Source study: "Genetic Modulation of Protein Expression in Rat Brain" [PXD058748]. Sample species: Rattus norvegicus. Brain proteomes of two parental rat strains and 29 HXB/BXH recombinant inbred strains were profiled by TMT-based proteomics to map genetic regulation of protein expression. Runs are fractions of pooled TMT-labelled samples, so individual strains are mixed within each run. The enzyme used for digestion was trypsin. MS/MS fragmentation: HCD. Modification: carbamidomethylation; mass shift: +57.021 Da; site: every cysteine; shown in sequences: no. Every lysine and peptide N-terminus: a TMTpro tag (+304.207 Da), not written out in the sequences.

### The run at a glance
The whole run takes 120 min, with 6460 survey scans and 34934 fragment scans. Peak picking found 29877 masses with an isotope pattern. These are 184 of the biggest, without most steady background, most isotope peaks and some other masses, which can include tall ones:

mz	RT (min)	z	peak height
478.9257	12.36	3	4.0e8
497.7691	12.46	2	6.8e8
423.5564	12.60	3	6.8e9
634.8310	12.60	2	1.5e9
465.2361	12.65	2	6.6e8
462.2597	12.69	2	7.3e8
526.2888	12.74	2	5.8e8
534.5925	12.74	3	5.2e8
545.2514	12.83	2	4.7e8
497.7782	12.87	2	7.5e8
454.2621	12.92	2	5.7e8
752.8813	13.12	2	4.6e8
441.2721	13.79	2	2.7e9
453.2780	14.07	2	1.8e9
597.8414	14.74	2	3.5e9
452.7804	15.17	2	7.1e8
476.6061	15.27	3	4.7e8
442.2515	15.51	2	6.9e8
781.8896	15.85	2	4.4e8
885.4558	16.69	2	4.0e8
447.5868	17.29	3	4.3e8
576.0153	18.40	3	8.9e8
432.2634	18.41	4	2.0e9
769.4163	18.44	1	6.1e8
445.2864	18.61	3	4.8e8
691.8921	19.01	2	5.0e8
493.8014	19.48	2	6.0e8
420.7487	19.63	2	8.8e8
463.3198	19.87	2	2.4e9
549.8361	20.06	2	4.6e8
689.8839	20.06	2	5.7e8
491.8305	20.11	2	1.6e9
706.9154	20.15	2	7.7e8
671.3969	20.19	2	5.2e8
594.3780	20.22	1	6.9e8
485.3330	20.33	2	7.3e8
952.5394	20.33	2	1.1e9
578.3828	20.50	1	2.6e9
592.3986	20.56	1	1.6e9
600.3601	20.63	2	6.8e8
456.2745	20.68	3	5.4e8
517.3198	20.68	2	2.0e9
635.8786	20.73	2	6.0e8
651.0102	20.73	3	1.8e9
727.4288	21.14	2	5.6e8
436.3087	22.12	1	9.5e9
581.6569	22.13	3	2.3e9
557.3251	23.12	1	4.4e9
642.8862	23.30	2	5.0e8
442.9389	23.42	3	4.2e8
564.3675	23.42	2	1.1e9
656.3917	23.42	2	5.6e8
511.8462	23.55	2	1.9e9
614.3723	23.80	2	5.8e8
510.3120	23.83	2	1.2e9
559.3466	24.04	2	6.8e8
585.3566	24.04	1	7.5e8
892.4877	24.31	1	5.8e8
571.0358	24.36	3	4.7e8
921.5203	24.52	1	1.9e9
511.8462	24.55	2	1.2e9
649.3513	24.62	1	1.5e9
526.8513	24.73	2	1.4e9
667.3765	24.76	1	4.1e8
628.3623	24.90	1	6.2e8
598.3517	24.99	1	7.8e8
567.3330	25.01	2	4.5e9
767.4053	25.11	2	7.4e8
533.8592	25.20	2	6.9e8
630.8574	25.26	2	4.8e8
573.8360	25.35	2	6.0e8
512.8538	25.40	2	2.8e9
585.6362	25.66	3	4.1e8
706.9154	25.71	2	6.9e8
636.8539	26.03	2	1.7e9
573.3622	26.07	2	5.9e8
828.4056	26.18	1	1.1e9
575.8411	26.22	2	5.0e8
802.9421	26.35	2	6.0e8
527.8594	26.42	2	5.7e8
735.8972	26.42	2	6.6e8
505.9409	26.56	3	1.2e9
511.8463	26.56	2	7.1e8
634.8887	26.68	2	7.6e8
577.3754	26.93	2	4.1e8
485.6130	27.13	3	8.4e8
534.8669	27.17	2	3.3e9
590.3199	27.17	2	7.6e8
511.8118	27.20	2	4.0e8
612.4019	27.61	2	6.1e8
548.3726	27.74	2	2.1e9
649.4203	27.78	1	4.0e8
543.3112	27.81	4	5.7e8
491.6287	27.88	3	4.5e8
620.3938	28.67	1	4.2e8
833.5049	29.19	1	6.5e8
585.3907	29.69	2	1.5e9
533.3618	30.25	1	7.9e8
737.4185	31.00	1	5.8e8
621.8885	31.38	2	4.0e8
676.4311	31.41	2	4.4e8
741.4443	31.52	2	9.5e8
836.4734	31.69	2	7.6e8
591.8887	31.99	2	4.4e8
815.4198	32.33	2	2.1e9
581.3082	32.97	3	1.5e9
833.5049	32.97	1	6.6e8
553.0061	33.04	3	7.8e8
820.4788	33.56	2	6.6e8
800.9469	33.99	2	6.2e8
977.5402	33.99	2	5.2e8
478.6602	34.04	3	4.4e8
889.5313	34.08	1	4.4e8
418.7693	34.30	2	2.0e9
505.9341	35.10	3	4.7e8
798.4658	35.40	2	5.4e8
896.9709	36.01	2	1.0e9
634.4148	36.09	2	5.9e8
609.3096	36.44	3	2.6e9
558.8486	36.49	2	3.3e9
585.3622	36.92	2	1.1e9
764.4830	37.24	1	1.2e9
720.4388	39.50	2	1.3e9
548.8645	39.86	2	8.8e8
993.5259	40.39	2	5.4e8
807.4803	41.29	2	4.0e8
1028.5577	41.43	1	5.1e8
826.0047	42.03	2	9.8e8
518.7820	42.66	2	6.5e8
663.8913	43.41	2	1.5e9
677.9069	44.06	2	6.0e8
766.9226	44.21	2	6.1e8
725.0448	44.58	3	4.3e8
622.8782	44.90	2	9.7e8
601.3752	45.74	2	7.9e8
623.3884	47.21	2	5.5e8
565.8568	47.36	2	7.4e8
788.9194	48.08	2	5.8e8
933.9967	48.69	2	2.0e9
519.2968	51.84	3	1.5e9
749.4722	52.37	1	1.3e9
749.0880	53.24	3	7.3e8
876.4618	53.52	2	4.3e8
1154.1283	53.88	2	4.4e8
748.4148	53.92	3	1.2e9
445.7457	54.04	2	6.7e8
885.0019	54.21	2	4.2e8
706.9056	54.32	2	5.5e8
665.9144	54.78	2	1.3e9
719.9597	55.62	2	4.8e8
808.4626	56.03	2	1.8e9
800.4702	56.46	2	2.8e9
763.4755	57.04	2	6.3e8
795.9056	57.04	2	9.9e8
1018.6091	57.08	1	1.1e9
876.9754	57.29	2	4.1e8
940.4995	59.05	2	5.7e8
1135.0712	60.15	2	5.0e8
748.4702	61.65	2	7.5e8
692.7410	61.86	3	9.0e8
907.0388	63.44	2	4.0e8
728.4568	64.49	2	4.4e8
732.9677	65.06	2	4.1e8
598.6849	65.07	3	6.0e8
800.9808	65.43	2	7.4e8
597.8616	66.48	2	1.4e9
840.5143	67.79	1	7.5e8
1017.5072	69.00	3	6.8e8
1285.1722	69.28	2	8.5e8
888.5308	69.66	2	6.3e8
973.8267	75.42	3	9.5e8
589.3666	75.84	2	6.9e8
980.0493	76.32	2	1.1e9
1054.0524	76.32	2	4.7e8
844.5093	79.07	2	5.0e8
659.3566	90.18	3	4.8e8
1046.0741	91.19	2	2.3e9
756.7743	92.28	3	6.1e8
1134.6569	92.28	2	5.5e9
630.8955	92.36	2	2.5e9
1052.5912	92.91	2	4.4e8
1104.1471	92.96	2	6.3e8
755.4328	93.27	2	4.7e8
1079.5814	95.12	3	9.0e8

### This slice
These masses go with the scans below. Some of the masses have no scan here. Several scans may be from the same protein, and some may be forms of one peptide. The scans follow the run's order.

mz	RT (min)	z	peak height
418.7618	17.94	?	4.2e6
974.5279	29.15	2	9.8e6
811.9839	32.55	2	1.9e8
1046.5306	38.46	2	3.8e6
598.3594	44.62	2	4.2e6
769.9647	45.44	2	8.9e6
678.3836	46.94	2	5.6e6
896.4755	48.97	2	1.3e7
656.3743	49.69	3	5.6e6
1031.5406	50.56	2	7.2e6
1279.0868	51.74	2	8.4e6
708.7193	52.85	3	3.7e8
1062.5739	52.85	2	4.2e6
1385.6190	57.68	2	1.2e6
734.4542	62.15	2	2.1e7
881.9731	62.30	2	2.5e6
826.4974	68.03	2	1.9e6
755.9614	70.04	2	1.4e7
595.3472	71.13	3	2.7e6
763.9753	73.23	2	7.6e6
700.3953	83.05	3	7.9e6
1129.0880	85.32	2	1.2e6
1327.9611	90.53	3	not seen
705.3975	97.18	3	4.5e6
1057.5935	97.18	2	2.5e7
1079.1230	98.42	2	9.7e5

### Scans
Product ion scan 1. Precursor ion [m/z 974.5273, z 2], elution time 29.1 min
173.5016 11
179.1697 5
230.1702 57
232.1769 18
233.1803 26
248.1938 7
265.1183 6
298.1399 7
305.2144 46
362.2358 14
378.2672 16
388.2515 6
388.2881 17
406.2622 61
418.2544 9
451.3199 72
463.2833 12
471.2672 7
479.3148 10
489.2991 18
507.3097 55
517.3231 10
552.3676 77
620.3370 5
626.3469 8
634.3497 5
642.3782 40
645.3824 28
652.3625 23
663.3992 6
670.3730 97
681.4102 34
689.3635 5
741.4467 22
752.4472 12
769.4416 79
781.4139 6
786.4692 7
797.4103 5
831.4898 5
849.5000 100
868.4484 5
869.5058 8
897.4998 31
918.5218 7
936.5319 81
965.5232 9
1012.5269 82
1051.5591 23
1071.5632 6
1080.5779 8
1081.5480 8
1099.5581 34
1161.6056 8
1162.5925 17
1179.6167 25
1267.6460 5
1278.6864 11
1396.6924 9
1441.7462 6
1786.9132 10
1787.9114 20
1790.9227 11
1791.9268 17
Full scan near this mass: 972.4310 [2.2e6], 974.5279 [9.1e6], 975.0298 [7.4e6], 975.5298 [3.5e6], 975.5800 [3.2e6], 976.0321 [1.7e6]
Candidates, best first:
* TTYVQDSPAETK [99%]
Source protein: Gamma-aminobutyric acid receptor subunit alpha-3 (Gabra3, P20236)
Labelled peaks:
265.1183,TY internal
298.1399,PAE internal
305.2144,cleaved tag
378.2672,a1
406.2622,b1
451.3199,y1
479.3148,a2
489.2991,b2-H2O
507.3097,b2
552.3676,y2
642.3782,a3
652.3625,b3-H2O
663.3992,y3-H2O
670.3730,b3
681.4102,y3
741.4467,a4
752.4472,y4
769.4416,b4
831.4898,y5-H2O
849.5000,y5
869.5058,a5
897.4998,b5
918.5218,y6-H2O
936.5319,y6
965.5232,prec-H2O^2
1012.5269,b6
1051.5591,y7
1071.5632,a7
1081.5480,b7-H2O
1099.5581,b7
1161.6056,y8-H2O
1162.5925,y8-NH3
1179.6167,y8
1267.6460,b9
1278.6864,y9
1396.6924,b10
1441.7462,y10

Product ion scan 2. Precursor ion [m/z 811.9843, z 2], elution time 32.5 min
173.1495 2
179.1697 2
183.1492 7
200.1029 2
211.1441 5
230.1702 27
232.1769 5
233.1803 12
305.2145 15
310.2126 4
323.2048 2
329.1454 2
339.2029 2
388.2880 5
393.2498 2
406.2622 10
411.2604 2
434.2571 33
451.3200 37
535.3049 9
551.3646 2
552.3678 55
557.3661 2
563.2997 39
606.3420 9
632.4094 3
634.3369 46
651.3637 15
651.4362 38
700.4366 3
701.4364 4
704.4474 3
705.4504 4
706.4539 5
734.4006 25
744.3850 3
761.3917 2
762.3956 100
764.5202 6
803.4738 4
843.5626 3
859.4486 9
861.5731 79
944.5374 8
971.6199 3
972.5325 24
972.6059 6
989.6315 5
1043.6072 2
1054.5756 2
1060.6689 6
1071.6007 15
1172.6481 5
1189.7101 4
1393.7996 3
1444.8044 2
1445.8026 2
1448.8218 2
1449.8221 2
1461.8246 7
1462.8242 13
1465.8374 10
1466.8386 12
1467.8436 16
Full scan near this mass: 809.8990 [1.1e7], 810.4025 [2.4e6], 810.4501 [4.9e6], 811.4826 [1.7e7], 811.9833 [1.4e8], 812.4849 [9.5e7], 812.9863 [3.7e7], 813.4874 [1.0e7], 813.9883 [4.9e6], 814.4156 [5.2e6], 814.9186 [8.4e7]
Candidates, best first:
* EEAQPIVTK [99%]
Source protein: Heterogeneous nuclear ribonucleoprotein U-like 2 (Hnrnpul2, D4ABT8)
Labelled peaks:
183.1492,PI-CO internal
200.1029,AQ internal
211.1441,PI internal
305.2145,cleaved tag
310.2126,PIV internal
329.1454,EAQ internal
339.2029,QPI internal
406.2622,a1
411.2604,PIVT internal
434.2571,b1
451.3200,y1
535.3049,a2
552.3678,y2
563.2997,b2
606.3420,a3
634.3369,b3
651.4362,y3
734.4006,a4
744.3850,b4-H2O
762.3956,b4
764.5202,y4
803.4738,prec-NH3^2
843.5626,y5-H2O
859.4486,b5
861.5731,y5
944.5374,a6
971.6199,y6-H2O
972.5325,b6
972.6059,y6-NH3
989.6315,y6
1043.6072,a7
1054.5756,b7-NH3
1060.6689,y7
1071.6007,b7
1172.6481,b8
1189.7101,y8

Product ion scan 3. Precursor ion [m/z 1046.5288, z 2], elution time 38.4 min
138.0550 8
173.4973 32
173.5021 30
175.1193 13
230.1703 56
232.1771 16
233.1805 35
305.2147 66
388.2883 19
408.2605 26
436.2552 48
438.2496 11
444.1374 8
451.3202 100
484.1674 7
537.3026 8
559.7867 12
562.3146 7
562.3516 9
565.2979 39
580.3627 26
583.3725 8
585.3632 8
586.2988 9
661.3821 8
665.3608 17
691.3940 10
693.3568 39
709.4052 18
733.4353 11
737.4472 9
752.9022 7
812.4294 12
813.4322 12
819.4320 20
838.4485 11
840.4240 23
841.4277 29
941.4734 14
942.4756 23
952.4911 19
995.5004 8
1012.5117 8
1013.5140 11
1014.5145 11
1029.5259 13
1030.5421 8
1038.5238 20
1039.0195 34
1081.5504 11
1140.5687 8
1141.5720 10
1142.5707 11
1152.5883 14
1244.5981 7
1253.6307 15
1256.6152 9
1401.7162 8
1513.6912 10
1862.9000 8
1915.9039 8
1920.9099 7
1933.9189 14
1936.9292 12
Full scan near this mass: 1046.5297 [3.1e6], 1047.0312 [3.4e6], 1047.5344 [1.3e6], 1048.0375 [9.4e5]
Candidates, best first:
* MEQFTAQNEEEK [99%]
Source protein: Synaptopodin-2 (Synpo2, D4A702)
Labelled peaks:
305.2147,cleaved tag
408.2605,a1
436.2552,b1
451.3202,y1
537.3026,a2
562.3516,y2-H2O
565.2979,b2
580.3627,y2
665.3608,a3
691.3940,y3-H2O
693.3568,b3
709.4052,y3
812.4294,a4
838.4485,y4
840.4240,b4
941.4734,b5
952.4911,y5
1012.5117,b6
1140.5687,b7
1141.5720,b7 13C
1142.5707,b7 13C2

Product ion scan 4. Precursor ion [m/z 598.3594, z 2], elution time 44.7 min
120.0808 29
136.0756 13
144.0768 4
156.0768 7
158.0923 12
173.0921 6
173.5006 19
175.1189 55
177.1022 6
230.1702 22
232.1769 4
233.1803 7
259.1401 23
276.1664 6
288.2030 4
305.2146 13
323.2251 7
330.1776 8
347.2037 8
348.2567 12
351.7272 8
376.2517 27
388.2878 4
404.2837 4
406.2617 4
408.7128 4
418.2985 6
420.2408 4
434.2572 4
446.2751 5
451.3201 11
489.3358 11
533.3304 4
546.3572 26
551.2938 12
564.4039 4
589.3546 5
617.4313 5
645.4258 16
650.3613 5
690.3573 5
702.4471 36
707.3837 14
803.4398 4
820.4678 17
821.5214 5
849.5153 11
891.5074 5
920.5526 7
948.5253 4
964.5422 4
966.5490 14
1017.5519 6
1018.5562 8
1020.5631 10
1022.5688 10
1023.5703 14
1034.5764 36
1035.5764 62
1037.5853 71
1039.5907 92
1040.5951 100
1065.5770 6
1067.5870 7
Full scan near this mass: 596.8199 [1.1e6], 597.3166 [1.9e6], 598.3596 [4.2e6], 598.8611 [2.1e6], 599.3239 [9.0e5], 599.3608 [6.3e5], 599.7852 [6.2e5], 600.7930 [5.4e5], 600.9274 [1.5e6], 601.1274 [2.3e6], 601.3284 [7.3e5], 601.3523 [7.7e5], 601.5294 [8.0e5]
Candidates, best first:
* ALGVGFATR [99%]
Source protein: Fatty acid-binding protein, brain (Fabp7, P55051)
Labelled peaks:
120.0808,imm. F
158.0923,y1-NH3
175.1189,y1
259.1401,y2-NH3
276.1664,y2
305.2146,cleaved tag
330.1776,y3-NH3
347.2037,y3
348.2567,a1
376.2517,b1
489.3358,b2
546.3572,b3
551.2938,y5
589.3546,prec-H2O^2
617.4313,a4
645.4258,b4
650.3613,y6
690.3573,y7-NH3
702.4471,b5
707.3837,y7
803.4398,y8-NH3
820.4678,y8
821.5214,a6
849.5153,b6
920.5526,b7

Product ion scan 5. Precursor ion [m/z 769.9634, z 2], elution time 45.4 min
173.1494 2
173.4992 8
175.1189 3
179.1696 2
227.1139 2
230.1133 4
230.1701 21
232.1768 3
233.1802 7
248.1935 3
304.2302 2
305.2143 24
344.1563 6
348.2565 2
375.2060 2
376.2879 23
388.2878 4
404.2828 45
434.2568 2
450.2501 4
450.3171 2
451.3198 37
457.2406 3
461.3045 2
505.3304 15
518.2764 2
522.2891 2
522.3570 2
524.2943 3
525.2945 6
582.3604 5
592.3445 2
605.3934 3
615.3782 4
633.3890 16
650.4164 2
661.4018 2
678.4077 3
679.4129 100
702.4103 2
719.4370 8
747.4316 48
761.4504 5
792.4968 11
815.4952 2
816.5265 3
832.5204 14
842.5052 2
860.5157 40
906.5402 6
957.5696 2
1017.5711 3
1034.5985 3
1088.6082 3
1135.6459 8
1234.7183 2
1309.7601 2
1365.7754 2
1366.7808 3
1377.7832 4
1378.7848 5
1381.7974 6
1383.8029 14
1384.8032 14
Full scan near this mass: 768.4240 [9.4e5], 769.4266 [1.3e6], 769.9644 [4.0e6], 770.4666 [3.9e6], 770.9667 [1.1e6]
Candidates, best first:
* VTQNLPMK [99%]
Source protein: Heterogeneous nuclear ribonucleoprotein U-like 2 (Hnrnpul2, D4ABT8)
Labelled peaks:
230.1133,TQ internal
305.2143,cleaved tag
344.1563,TQN internal
376.2879,a1
404.2828,b1
451.3198,y1
457.2406,TQNL internal
505.3304,b2
582.3604,y2
605.3934,a3
615.3782,b3-H2O
633.3890,b3
661.4018,y3-H2O
679.4129,y3
719.4370,a4
747.4316,b4
761.4504,prec-NH3^2
792.4968,y4
832.5204,a5
842.5052,b5-H2O
860.5157,b5
906.5402,y5
957.5696,b6
1017.5711,y6-NH3
1034.5985,y6
1088.6082,b7
1135.6459,y7

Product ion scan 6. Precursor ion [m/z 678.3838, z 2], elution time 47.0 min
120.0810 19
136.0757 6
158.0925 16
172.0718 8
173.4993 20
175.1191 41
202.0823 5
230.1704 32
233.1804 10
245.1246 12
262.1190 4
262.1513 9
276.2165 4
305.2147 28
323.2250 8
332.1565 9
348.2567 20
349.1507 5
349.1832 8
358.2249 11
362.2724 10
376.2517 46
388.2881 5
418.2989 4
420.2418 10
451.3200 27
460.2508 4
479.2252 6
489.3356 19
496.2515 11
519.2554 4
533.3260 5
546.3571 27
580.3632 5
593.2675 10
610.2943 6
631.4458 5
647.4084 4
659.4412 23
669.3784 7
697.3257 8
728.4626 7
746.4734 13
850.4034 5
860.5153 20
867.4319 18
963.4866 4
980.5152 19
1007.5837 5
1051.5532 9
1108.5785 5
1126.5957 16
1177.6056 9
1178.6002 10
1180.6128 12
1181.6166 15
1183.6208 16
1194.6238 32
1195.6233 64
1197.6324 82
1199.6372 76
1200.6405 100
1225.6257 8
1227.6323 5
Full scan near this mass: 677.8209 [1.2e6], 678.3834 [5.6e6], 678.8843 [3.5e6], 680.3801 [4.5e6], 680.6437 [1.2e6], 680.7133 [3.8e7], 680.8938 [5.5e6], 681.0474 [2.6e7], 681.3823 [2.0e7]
Candidates, best first:
* ALGLSNFSSR [99%]
Source protein: Aldo-keto reductase family 1 member A1 (Akr1a1, P51635)
Labelled peaks:
120.0810,imm. F
158.0925,y1-NH3
175.1191,y1
245.1246,y2-NH3
262.1513,y2
305.2147,cleaved tag
332.1565,y3-NH3
348.2567,a1
349.1507,SNF internal
349.1832,y3
376.2517,b1
479.2252,y4-NH3
489.3356,b2
496.2515,y4
546.3571,b3
593.2675,y5-NH3
610.2943,y5
631.4458,a4
659.4412,b4
669.3784,prec-H2O^2
697.3257,y6
728.4626,b5-H2O
746.4734,b5
850.4034,y8-NH3
860.5153,b6
867.4319,y8
963.4866,y9-NH3
980.5152,y9
1007.5837,b7

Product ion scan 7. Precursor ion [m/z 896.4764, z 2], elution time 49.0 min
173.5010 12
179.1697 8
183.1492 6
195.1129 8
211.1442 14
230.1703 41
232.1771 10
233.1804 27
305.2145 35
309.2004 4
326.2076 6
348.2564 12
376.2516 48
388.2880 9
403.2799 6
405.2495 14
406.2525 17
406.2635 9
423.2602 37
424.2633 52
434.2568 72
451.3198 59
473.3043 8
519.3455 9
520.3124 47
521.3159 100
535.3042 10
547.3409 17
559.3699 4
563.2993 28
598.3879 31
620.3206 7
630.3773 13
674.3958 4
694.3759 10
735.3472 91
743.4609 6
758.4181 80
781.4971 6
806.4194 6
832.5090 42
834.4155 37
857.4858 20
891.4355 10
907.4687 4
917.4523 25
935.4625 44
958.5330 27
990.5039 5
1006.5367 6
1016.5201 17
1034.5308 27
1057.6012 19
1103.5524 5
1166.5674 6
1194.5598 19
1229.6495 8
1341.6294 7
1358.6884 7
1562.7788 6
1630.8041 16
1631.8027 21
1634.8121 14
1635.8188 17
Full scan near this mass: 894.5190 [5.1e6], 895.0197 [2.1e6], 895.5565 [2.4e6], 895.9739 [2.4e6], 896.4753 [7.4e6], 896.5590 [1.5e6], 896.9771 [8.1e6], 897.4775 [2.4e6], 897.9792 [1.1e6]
Candidates, best first:
* EEGDVTVCFK [99%]
Source protein: Dynactin subunit 4 (Dctn4, Q9QUR2)
Labelled peaks:
305.2145,cleaved tag
406.2635,a1
434.2568,b1
451.3198,y1
535.3042,a2
563.2993,b2
598.3879,y2
620.3206,b3
735.3472,b4
758.4181,y3
806.4194,a5
834.4155,b5
857.4858,y4
907.4687,a6
917.4523,b6-H2O
935.4625,b6
958.5330,y5
1006.5367,a7
1016.5201,b7-H2O
1034.5308,b7
1057.6012,y6
1166.5674,a8
1194.5598,b8
1229.6495,y8
1341.6294,b9
1358.6884,y9

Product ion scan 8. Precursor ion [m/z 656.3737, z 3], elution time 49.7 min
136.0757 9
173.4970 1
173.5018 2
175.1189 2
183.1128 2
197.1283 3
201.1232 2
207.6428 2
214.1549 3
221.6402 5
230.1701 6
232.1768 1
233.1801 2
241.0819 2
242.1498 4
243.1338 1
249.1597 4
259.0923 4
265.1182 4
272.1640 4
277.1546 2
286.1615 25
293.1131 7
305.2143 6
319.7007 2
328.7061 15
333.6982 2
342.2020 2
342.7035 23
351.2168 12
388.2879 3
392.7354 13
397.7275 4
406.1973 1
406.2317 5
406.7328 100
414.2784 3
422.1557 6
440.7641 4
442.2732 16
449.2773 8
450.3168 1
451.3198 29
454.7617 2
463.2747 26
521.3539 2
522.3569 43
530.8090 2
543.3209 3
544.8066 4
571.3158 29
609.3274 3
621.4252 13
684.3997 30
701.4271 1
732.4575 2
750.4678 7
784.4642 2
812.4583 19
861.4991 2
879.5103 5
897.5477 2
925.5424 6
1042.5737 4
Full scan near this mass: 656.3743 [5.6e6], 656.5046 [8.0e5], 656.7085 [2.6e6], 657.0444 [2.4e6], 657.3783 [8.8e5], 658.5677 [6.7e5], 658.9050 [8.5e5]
Candidates, best first:
* HEIQIYEEVAK [99%]
Source protein: Protein associated with LIN7 2, MAGUK p55 family member (Pals2, B5DFE0)
Labelled peaks:
136.0757,imm. Y
214.1549,IQ-CO internal
221.6402,b1^2
241.0819,EE-H2O internal
242.1498,IQ internal
243.1338,EI internal
259.0923,EE internal
265.1182,YE-CO internal
277.1546,b2-H2O^2
286.1615,b2^2
293.1131,YE internal
305.2143,cleaved tag
333.6982,b3-H2O^2
342.7035,b3^2
397.7275,b4-H2O^2
406.1973,IYE internal
406.7328,b4^2
414.2784,a1
422.1557,YEE internal
442.2732,b1
451.3198,y1
454.7617,b5-NH3^2
463.2747,b5^2
522.3569,y2
543.3209,a2
544.8066,b6^2
571.3158,b2
609.3274,b7^2
621.4252,y3
684.3997,b3
732.4575,y4-H2O
750.4678,y4
784.4642,a4
812.4583,b4
861.4991,y5-H2O
879.5103,y5
897.5477,a5
925.5424,b5
1042.5737,y6

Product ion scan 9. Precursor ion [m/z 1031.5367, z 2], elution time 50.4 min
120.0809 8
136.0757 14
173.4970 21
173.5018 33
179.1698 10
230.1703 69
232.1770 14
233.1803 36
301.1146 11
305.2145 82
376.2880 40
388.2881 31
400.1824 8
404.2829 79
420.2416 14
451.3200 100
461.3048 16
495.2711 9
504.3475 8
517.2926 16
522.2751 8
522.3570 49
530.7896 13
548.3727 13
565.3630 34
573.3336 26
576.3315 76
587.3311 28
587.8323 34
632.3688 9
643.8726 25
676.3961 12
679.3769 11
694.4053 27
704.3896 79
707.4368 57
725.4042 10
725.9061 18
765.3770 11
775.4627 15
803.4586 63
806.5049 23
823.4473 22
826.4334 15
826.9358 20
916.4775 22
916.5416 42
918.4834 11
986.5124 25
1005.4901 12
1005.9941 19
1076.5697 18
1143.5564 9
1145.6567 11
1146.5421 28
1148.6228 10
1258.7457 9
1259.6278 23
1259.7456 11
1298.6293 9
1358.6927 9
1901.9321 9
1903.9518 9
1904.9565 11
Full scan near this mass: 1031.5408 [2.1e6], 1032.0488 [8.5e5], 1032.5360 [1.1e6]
Candidates, best first:
* VGDQVICYEENK [90%]
Source protein: Translation initiation factor IF-2, mitochondrial (Mtif2, A0ABZ3NN93)
Labelled peaks:
136.0757,imm. Y
301.1146,GDQ internal
305.2145,cleaved tag
376.2880,a1
400.1824,GDQV internal
404.2829,b1
451.3200,y1
461.3048,b2
565.3630,y2
576.3315,b3
676.3961,y3-H2O
694.4053,y3
704.3896,b4
775.4627,a5
803.4586,b5
823.4473,y4
916.5416,b6
986.5124,y5
1076.5697,b7
1146.5421,y6
1259.6278,y7
1358.6927,y8

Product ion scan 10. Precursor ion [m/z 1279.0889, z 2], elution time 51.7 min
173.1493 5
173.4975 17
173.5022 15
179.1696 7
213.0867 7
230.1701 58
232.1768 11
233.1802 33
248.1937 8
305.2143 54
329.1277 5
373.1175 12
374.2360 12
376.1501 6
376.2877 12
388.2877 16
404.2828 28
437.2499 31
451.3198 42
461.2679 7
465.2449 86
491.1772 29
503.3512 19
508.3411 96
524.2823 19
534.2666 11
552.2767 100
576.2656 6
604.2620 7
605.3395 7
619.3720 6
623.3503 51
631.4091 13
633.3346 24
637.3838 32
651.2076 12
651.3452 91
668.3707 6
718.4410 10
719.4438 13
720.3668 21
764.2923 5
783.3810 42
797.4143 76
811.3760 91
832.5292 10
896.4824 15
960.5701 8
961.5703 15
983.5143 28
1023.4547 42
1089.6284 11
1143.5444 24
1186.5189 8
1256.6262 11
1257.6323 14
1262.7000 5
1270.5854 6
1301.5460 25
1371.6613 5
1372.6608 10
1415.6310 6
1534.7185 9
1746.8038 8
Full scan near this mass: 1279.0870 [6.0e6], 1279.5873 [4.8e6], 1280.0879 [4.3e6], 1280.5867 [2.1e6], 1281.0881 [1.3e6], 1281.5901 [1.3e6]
Candidates, best first:
* CSVCPDYDLCSVCEGK [99%]
Source protein: Sequestosome-1 (Sqstm1, O08623)
Labelled peaks:
213.0867,PD internal
305.2143,cleaved tag
373.1175,CPD internal
376.1501,PDY internal
437.2499,a1
451.3198,y1
465.2449,b1
491.1772,PDYD internal
508.3411,y2
524.2823,a2
534.2666,b2-H2O
552.2767,b2
604.2620,PDYDL internal
619.3720,y3-H2O
623.3503,a3
633.3346,b3-H2O
637.3838,y3
651.3452,b3
764.2923,PDYDLC internal
783.3810,a4
797.4143,y4
811.3760,b4
896.4824,y5
983.5143,y6
1023.4547,b6
1143.5444,y7
1186.5189,b7
1256.6262,y8
1257.6323,y8 13C
1270.5854,prec-NH3^2
1301.5460,b8
1371.6613,y9
1534.7185,y10
1746.8038,y12

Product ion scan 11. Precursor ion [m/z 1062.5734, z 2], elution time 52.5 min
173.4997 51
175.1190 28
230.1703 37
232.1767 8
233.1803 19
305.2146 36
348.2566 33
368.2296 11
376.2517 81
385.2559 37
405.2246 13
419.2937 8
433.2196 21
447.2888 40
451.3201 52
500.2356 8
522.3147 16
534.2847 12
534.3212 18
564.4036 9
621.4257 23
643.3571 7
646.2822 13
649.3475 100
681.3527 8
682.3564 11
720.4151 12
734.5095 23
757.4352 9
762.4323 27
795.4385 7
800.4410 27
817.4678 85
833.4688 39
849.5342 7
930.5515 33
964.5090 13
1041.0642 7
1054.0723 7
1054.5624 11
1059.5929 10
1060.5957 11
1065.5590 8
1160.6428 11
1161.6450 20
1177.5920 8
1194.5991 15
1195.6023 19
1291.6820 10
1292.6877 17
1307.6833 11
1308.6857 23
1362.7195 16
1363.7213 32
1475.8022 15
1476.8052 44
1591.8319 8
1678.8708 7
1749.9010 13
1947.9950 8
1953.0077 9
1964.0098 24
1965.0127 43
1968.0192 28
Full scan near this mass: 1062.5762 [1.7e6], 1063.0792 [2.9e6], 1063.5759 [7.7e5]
Candidates, best first:
* AASDIAMTELPPTHPIR [99%]
Source protein: 14-3-3 protein epsilon (Ywhae, P62260)
Labelled peaks:
175.1190,y1
305.2146,cleaved tag
348.2566,a1
368.2296,y3-NH3
376.2517,b1
385.2559,y3
419.2937,a2
433.2196,PPTH internal
447.2888,b2
522.3147,y4
534.3212,b3
643.3571,PPTHPI internal
649.3475,b4
720.4151,y6
762.4323,b5
800.4410,y7-NH3
817.4678,y7
833.4688,b6
930.5515,y8
964.5090,b7
1054.0723,prec-NH3^2
1059.5929,y9
1060.5957,y9 13C
1065.5590,b8
1160.6428,y10
1194.5991,b9
1195.6023,b9 13C
1291.6820,y11
1307.6833,b10
1362.7195,y12
1475.8022,y13

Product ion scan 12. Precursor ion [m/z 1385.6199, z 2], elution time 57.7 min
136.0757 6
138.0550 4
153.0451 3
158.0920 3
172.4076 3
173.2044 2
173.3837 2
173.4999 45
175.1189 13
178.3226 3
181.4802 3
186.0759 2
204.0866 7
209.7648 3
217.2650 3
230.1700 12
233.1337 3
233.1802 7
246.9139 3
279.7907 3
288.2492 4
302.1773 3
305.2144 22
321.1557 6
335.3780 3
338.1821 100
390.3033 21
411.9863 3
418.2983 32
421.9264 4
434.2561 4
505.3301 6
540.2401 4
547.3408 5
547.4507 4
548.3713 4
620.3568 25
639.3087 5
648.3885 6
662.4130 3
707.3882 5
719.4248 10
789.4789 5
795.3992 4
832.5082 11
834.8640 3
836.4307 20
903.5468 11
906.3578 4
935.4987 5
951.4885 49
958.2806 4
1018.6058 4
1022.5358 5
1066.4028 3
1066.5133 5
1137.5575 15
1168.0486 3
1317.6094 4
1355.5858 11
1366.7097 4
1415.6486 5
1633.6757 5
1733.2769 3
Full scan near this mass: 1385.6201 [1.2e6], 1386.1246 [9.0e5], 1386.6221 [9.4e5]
Candidates, best first:
* ISDSEVSDYDCEDGVGVVSDYR [99%]
Source protein: Regulating synaptic membrane exocytosis protein 2 (Rims2, Q9JIS1)
Labelled peaks:
136.0757,imm. Y
158.0920,y1-NH3
175.1189,y1
305.2144,cleaved tag
321.1557,y2-NH3
338.1821,y2
390.3033,a1
418.2983,b1
505.3301,b2
540.2401,y4
620.3568,b3
639.3087,y5
707.3882,b4
795.3992,y7
836.4307,b5
935.4987,b6
951.4885,y9
1022.5358,b7
1066.5133,y10
1137.5575,b8
1355.5858,y12
1415.6486,b10
1633.6757,y14

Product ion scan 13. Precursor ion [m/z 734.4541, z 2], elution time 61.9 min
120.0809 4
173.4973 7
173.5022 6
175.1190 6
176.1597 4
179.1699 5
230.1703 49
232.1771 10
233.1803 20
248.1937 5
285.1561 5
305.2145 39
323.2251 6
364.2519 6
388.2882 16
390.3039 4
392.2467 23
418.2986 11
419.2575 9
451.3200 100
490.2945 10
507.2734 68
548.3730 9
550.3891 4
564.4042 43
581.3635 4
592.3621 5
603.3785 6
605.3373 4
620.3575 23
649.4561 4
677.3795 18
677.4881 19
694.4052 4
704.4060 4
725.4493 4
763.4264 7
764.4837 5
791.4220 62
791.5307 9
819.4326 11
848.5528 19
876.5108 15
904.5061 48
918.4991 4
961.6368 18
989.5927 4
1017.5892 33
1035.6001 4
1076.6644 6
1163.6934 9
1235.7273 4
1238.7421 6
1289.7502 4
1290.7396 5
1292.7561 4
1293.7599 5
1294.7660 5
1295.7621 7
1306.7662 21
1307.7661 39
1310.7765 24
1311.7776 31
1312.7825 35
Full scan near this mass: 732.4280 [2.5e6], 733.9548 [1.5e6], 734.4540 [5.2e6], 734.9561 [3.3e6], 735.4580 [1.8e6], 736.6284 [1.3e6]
Candidates, best first:
* SDLGNLLK [99%]
Source protein: UDP-N-acetylglucosamine--peptide N-acetylglucosaminyltransferase 110 kDa subunit (Ogt, P56558)
Labelled peaks:
285.1561,LGN internal
305.2145,cleaved tag
364.2519,a1
392.2467,b1
451.3200,y1
507.2734,b2
564.4042,y2
592.3621,a3
620.3575,b3
677.3795,b4
677.4881,y3
725.4493,prec-H2O^2
763.4264,a5
791.4220,b5
791.5307,y4
848.5528,y5
876.5108,a6
904.5061,b6
961.6368,y6
989.5927,a7
1017.5892,b7
1076.6644,y7

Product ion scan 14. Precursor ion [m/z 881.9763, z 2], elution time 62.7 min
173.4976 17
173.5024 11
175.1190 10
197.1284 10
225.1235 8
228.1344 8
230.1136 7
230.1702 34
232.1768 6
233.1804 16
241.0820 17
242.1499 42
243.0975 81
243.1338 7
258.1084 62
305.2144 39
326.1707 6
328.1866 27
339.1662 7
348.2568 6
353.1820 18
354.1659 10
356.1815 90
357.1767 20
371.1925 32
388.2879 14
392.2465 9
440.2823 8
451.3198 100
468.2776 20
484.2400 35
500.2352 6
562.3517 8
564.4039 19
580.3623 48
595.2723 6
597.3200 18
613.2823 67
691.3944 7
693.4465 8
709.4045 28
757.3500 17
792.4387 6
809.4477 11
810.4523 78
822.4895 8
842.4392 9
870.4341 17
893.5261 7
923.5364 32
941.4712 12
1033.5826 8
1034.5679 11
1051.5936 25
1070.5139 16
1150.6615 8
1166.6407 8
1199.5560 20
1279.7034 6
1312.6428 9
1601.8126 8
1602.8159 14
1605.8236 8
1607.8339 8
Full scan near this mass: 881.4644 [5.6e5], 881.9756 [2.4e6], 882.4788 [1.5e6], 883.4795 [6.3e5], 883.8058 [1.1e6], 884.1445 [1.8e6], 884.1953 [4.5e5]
Candidates, best first:
* YECLAEEIK [99%]
Source protein: DnaJ heat shock protein family (Hsp40) member C13 (Dnajc13, A0A8I6AFJ7)
Labelled peaks:
305.2144,cleaved tag
440.2823,a1
451.3198,y1
468.2776,b1
564.4039,y2
597.3200,b2
693.4465,y3
757.3500,b3
822.4895,y4
842.4392,a4
870.4341,b4
893.5261,y5
941.4712,b5
1070.5139,b6
1166.6407,y7
1199.5560,b7
1312.6428,b8

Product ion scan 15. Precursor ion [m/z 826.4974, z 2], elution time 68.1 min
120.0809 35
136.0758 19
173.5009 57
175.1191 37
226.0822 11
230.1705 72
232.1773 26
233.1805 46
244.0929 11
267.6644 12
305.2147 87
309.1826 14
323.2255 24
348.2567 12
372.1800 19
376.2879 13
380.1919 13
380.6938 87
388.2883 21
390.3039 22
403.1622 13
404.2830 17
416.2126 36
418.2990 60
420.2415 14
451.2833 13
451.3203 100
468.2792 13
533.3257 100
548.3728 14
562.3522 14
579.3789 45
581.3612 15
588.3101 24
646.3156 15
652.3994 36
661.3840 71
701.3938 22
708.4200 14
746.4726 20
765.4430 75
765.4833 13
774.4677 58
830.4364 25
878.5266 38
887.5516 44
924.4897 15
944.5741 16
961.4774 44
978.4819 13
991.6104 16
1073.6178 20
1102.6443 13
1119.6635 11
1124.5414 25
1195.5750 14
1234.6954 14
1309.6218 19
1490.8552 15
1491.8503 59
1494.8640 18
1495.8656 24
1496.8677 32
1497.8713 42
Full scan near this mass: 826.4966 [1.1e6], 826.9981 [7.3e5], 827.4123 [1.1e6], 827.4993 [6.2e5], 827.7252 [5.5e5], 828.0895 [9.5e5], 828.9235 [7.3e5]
Candidates, best first:
* LDQLLGEQK [99%]
Source protein: ATP-binding cassette, subfamily G (WHITE), member 3-like 3 (Abcg3l2, A0A0G2JTZ9)
Labelled peaks:
305.2147,cleaved tag
390.3039,a1
418.2990,b1
451.3203,y1
533.3257,b2
562.3522,y2-NH3
579.3789,y2
661.3840,b3
708.4200,y3
746.4726,a4
765.4430,y4
774.4677,b4
878.5266,y5
887.5516,b5
944.5741,b6
991.6104,y6
1073.6178,b7
1102.6443,y7-NH3
1119.6635,y7
1234.6954,y8

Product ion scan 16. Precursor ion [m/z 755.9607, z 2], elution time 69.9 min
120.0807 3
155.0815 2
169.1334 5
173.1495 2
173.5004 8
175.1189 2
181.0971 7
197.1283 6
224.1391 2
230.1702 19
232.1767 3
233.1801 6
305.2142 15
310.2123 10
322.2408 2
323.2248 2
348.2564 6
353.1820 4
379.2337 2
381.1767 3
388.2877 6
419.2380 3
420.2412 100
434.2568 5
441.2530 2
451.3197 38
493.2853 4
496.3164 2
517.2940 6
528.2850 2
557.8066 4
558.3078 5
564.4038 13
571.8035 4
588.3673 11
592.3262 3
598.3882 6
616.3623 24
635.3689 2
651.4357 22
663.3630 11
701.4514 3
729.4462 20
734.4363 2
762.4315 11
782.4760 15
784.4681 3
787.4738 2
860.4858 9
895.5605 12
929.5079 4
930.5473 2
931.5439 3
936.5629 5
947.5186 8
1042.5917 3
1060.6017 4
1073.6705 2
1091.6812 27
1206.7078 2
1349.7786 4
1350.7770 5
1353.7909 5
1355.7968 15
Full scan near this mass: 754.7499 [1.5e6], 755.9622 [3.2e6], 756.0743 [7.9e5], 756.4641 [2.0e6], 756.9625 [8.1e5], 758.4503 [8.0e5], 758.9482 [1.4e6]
Candidates, best first:
* DPVLMSLK [99%]
Source protein: Coronin (Coro2b, F1LMV9)
Labelled peaks:
169.1334,PV-CO internal
197.1283,PV internal
305.2142,cleaved tag
310.2123,PVL internal
420.2412,b1
441.2530,PVLM internal
451.3197,y1
517.2940,b2
528.2850,PVLMS internal
564.4038,y2
588.3673,a3
616.3623,b3
651.4357,y3
701.4514,a4
729.4462,b4
782.4760,y4
860.4858,b5
895.5605,y5
929.5079,b6-H2O
947.5186,b6
1042.5917,b7-H2O
1060.6017,b7
1073.6705,y7-H2O
1091.6812,y7

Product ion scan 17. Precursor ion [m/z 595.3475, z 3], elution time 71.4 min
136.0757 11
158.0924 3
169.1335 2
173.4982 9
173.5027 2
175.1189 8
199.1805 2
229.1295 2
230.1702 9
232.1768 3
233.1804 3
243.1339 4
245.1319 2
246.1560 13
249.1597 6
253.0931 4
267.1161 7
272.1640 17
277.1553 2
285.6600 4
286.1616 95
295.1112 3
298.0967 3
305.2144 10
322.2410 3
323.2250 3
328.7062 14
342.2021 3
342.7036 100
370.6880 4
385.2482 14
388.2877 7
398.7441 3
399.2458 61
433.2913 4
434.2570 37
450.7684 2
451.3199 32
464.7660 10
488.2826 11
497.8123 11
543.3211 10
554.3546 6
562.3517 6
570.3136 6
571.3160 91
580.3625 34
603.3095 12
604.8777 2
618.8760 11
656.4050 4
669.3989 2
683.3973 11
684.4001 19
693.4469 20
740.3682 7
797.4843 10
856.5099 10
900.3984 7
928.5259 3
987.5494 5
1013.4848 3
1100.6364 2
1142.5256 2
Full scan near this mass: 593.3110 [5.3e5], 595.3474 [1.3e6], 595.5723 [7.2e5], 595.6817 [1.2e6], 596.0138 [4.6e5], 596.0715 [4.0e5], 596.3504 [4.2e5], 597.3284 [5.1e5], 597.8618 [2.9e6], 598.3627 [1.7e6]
Candidates, best first:
* EHLLMYLEK [99%]
Source protein: Tropomodulin-2 (Tmod2, P70566)
Labelled peaks:
136.0757,imm. Y
243.1339,LE internal
245.1319,LM internal
267.1161,MY-CO internal
277.1553,b2-H2O^2
286.1616,b2^2
295.1112,MY internal
305.2144,cleaved tag
342.7036,b3^2
399.2458,b4^2
434.2570,b1
451.3199,y1
464.7660,b5^2
543.3211,a2
562.3517,y2-H2O
571.3160,b2
580.3625,y2
656.4050,a3
684.4001,b3
693.4469,y3
797.4843,b4
856.5099,y4
928.5259,b5
987.5494,y5
1100.6364,y6

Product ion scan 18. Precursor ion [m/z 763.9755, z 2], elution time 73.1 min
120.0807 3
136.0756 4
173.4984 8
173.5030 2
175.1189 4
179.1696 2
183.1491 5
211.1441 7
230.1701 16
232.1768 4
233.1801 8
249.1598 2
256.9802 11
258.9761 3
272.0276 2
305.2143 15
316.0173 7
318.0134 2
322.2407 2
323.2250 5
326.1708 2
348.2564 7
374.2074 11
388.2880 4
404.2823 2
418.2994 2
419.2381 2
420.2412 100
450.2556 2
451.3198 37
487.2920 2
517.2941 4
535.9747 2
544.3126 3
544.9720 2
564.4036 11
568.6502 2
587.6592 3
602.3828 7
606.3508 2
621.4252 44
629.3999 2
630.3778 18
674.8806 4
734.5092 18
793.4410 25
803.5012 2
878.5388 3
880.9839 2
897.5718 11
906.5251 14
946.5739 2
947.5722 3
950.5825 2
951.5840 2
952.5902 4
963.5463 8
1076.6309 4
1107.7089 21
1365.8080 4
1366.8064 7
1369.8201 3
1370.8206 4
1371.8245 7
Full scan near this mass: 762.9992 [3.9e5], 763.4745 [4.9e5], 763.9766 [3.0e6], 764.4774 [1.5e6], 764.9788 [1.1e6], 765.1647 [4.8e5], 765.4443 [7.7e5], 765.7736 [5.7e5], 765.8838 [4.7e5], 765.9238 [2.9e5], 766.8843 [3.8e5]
Candidates, best first:
* DPLYIGLK [99%]
Source protein: Malic enzyme (Me3, A0A0G2K4C6)
Labelled peaks:
136.0756,imm. Y
183.1491,PL-CO internal
211.1441,PL internal
305.2143,cleaved tag
374.2074,PLY internal
420.2412,b1
451.3198,y1
487.2920,PLYI internal
517.2941,b2
544.3126,PLYIG internal
564.4036,y2
602.3828,a3
621.4252,y3
630.3778,b3
734.5092,y4
793.4410,b4
897.5718,y5
906.5251,b5
963.5463,b6
1076.6309,b7
1107.7089,y7

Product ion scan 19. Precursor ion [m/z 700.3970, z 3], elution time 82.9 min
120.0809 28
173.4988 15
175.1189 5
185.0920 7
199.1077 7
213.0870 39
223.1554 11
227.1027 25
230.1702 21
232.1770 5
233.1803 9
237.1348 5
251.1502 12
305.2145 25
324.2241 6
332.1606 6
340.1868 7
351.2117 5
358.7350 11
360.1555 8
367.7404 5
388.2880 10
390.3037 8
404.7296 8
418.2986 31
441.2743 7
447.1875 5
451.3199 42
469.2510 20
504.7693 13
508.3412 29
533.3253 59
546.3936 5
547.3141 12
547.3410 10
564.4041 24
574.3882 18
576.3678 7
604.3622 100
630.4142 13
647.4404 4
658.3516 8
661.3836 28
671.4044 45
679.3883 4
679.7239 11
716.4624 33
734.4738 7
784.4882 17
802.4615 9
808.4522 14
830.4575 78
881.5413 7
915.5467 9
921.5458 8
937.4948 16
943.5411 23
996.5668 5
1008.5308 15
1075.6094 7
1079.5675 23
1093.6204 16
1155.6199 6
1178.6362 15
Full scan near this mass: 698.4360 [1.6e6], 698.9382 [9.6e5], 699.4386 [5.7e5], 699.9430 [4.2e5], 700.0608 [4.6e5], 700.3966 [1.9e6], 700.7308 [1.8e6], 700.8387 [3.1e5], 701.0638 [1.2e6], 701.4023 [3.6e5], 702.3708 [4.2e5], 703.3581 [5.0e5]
Candidates, best first:
* LENFEAAVHLYGK [99%]
Source protein: Small glutamine-rich tetratricopeptide repeat-containing protein alpha (Sgta, O70593)
Labelled peaks:
120.0809,imm. F
305.2145,cleaved tag
390.3037,a1
418.2986,b1
451.3199,y1
508.3412,y2
547.3410,b2
658.3516,b9^2
661.3836,b3
671.4044,y3
784.4882,y4
808.4522,b4
921.5458,y5
937.4948,b5
1008.5308,b6
1079.5675,b7
1178.6362,b8

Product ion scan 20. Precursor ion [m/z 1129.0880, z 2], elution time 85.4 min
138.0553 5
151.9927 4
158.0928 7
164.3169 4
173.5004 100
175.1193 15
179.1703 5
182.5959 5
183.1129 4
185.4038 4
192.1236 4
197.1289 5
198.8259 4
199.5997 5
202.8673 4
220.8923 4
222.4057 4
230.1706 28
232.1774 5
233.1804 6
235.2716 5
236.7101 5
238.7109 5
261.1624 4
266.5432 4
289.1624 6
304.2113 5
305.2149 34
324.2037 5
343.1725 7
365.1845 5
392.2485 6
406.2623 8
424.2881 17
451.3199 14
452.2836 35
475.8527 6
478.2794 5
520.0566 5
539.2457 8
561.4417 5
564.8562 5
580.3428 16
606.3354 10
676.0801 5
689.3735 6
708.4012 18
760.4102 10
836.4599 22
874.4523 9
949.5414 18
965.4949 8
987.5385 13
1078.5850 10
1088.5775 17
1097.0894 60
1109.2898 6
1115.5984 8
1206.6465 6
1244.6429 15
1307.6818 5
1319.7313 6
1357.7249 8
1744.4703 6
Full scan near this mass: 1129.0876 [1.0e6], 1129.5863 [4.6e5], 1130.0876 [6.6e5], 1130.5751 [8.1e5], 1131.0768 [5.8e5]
Candidates, best first:
* FQQQLEQLNAM(+15.99)GFLNR [99%]
Source protein: Ubiquilin 2 (Ubqln2, D4AA63)
Labelled peaks:
158.0928,y1-NH3
175.1193,y1
289.1624,y2
305.2149,cleaved tag
424.2881,a1
452.2836,b1
580.3428,b2
606.3354,y5
689.3735,y6-CH4SO
708.4012,b3
760.4102,y7-CH4SO
836.4599,b4
874.4523,y8-CH4SO
949.5414,b5
987.5385,y9-CH4SO
1078.5850,b6
1097.0894,prec-CH4SO^2
1115.5984,y10-CH4SO
1206.6465,b7
1244.6429,y11-CH4SO
1319.7313,b8
1357.7249,y12-CH4SO

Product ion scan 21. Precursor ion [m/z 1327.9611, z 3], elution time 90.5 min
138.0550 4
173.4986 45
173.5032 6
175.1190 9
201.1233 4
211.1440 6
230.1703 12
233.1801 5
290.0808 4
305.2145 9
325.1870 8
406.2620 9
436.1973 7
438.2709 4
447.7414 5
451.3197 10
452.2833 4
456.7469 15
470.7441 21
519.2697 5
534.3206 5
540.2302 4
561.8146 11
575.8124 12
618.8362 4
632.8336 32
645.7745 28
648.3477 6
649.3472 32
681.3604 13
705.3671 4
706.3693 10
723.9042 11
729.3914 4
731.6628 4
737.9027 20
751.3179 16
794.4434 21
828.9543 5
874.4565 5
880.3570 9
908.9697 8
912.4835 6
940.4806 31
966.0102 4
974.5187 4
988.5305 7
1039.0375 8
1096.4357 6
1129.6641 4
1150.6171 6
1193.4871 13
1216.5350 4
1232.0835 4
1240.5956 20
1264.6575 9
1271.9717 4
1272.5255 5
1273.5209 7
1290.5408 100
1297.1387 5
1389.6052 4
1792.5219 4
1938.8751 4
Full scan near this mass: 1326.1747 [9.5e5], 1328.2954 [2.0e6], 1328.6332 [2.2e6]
Candidates, best first:
* TQDGPHPINPLICSLECQDLVPPSEEWETCR [99%]
Source protein: Proenkephalin-B (Pdyn, P06300)
Labelled peaks:
175.1190,y1
201.1233,SL internal
211.1440,PI internal
290.0808,EC internal
305.2145,cleaved tag
325.1870,PIN internal
406.2620,b1
436.1973,y3
438.2709,INPL internal
470.7441,b6^2
519.2697,b7^2
534.3206,b2
540.2302,PPSEE internal
575.8124,b8^2
632.8336,b9^2
645.7745,y10^2
649.3472,b3
681.3604,b10^2
706.3693,b4
729.3914,b11-NH3^2
737.9027,b11^2
751.3179,y5
794.4434,b12^2
874.4565,b13^2
880.3570,y6
908.9697,b14-H2O^2
912.4835,a6
940.4806,b6
966.0102,b15-NH3^2
974.5187,b15^2
1039.0375,b16^2
1096.4357,y8
1150.6171,b8
1193.4871,y9
1232.0835,b19-NH3^2
1240.5956,b19^2
1264.6575,b9
1272.5255,y10-H2O
1273.5209,y10-NH3
1290.5408,y10
1297.1387,b20^2
1389.6052,y11

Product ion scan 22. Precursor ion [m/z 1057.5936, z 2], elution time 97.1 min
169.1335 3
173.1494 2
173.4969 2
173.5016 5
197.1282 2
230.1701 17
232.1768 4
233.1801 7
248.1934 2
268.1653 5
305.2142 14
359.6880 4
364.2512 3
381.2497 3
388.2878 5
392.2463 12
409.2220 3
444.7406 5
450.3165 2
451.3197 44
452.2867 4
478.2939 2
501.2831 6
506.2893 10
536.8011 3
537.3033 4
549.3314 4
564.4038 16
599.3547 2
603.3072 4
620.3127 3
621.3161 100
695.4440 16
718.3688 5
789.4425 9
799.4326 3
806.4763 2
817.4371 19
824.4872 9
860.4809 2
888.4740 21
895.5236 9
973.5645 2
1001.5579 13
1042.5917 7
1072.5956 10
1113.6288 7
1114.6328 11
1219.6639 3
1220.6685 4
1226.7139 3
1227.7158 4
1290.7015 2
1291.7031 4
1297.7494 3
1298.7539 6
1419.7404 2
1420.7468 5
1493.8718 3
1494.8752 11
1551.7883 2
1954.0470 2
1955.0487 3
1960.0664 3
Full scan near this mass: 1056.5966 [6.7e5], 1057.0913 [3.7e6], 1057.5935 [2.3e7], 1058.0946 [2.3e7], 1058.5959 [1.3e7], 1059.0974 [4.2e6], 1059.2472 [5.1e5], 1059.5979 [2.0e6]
Candidates, best first:
* SNDPVALAFAEMLK [99%]
Source protein: Tropomodulin-2 (Tmod2, P70566)
Labelled peaks:
169.1335,PV-CO internal
197.1282,PV internal
268.1653,PVA internal
305.2142,cleaved tag
364.2512,a1
381.2497,PVAL internal
392.2463,b1
451.3197,y1
452.2867,PVALA internal
478.2939,a2
506.2893,b2
564.4038,y2
599.3547,PVALAF internal
603.3072,b3-H2O
621.3161,b3
695.4440,y3
718.3688,b4
789.4425,a5
799.4326,b5-H2O
806.4763,y4-H2O
817.4371,b5
824.4872,y4
860.4809,a6
888.4740,b6
895.5236,y5
973.5645,a7
1001.5579,b7
1042.5917,y6
1072.5956,b8
1113.6288,y7
1219.6639,b9
1220.6685,b9 13C
1226.7139,y8
1290.7015,b10
1291.7031,b10 13C
1297.7494,y9
1419.7404,b11
1493.8718,y11

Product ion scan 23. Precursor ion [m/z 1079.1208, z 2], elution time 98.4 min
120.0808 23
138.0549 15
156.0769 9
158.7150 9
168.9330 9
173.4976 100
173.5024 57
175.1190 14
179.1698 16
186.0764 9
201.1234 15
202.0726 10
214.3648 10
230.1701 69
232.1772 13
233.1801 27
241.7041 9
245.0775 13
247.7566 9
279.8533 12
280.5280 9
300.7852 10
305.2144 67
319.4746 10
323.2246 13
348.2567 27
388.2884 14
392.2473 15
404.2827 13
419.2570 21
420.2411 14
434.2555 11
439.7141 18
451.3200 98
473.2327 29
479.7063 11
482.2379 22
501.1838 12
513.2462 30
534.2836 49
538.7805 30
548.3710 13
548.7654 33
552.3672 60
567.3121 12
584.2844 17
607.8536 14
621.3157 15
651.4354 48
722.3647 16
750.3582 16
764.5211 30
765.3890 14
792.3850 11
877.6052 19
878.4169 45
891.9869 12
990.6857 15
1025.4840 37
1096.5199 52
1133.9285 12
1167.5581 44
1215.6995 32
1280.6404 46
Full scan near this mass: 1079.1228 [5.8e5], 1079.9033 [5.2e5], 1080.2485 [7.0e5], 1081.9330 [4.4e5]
Candidates, best first:
* NDSEQFAALLLVTK [99%]
Source protein: Neurochondrin (Ncdn, O35095)
Labelled peaks:
120.0808,imm. F
305.2144,cleaved tag
419.2570,b1
451.3200,y1
534.2836,b2
552.3672,y2
621.3157,b3
651.4354,y3
722.3647,a4
750.3582,b4
764.5211,y4
877.6052,y5
878.4169,b5
990.6857,y6
1025.4840,b6
1096.5199,b7
1167.5581,b8
1280.6404,b9

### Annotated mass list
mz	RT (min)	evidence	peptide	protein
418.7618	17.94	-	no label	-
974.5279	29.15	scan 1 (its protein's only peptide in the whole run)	TTYVQDSPAETK	Gabra3 (rests on one peptide)
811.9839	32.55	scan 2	EEAQPIVTK	Hnrnpul2
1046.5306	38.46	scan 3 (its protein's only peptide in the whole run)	MEQFTAQNEEEK	Synpo2 (rests on one peptide)
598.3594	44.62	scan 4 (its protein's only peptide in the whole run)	ALGVGFATR	Fabp7 (rests on one peptide)
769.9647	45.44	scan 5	VTQNLPMK	Hnrnpul2
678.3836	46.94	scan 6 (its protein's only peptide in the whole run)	ALGLSNFSSR	Akr1a1 (rests on one peptide)
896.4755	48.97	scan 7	EEGDVTVCFK	Dctn4
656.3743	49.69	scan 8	HEIQIYEEVAK	Pals2
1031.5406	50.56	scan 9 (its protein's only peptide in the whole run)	VGDQVICYEENK	Mtif2 (rests on one peptide)
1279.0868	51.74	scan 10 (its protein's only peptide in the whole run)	CSVCPDYDLCSVCEGK	Sqstm1 (rests on one peptide)
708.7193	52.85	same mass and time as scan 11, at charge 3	AASDIAMTELPPTHPIR	Ywhae
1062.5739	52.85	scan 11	AASDIAMTELPPTHPIR	Ywhae
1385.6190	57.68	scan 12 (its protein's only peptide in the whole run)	ISDSEVSDYDCEDGVGVVSDYR	Rims2 (rests on one peptide)
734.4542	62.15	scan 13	SDLGNLLK	Ogt
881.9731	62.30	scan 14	YECLAEEIK	Dnajc13
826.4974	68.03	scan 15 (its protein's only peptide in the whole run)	LDQLLGEQK	Abcg3l2 (rests on one peptide)
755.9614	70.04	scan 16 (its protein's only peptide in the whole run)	DPVLMSLK	Coro2b (rests on one peptide)
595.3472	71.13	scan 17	EHLLMYLEK	Tmod2
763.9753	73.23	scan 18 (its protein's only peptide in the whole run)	DPLYIGLK	Me3 (rests on one peptide)
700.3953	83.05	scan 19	LENFEAAVHLYGK	Sgta
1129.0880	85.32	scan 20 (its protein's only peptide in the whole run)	FQQQLEQLNAM(+15.99)GFLNR	Ubqln2 (rests on one peptide)
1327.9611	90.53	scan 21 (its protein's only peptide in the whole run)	TQDGPHPINPLICSLECQDLVPPSEEWETCR	Pdyn (rests on one peptide)
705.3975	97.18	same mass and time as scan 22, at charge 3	SNDPVALAFAEMLK	Tmod2
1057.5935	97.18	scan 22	SNDPVALAFAEMLK	Tmod2
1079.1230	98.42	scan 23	NDSEQFAALLLVTK	Ncdn

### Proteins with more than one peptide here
- Scans 2 and 5: 2 peptides of Heterogeneous nuclear ribonucleoprotein U-like 2 (Hnrnpul2, D4ABT8). These scans cover residues 287-294 and 605-613 of its 736 residues.
- Scans 17 and 22: 2 peptides of Tropomodulin-2 (Tmod2, P70566). These scans cover residues 67-75 and 238-251 of its 351 residues.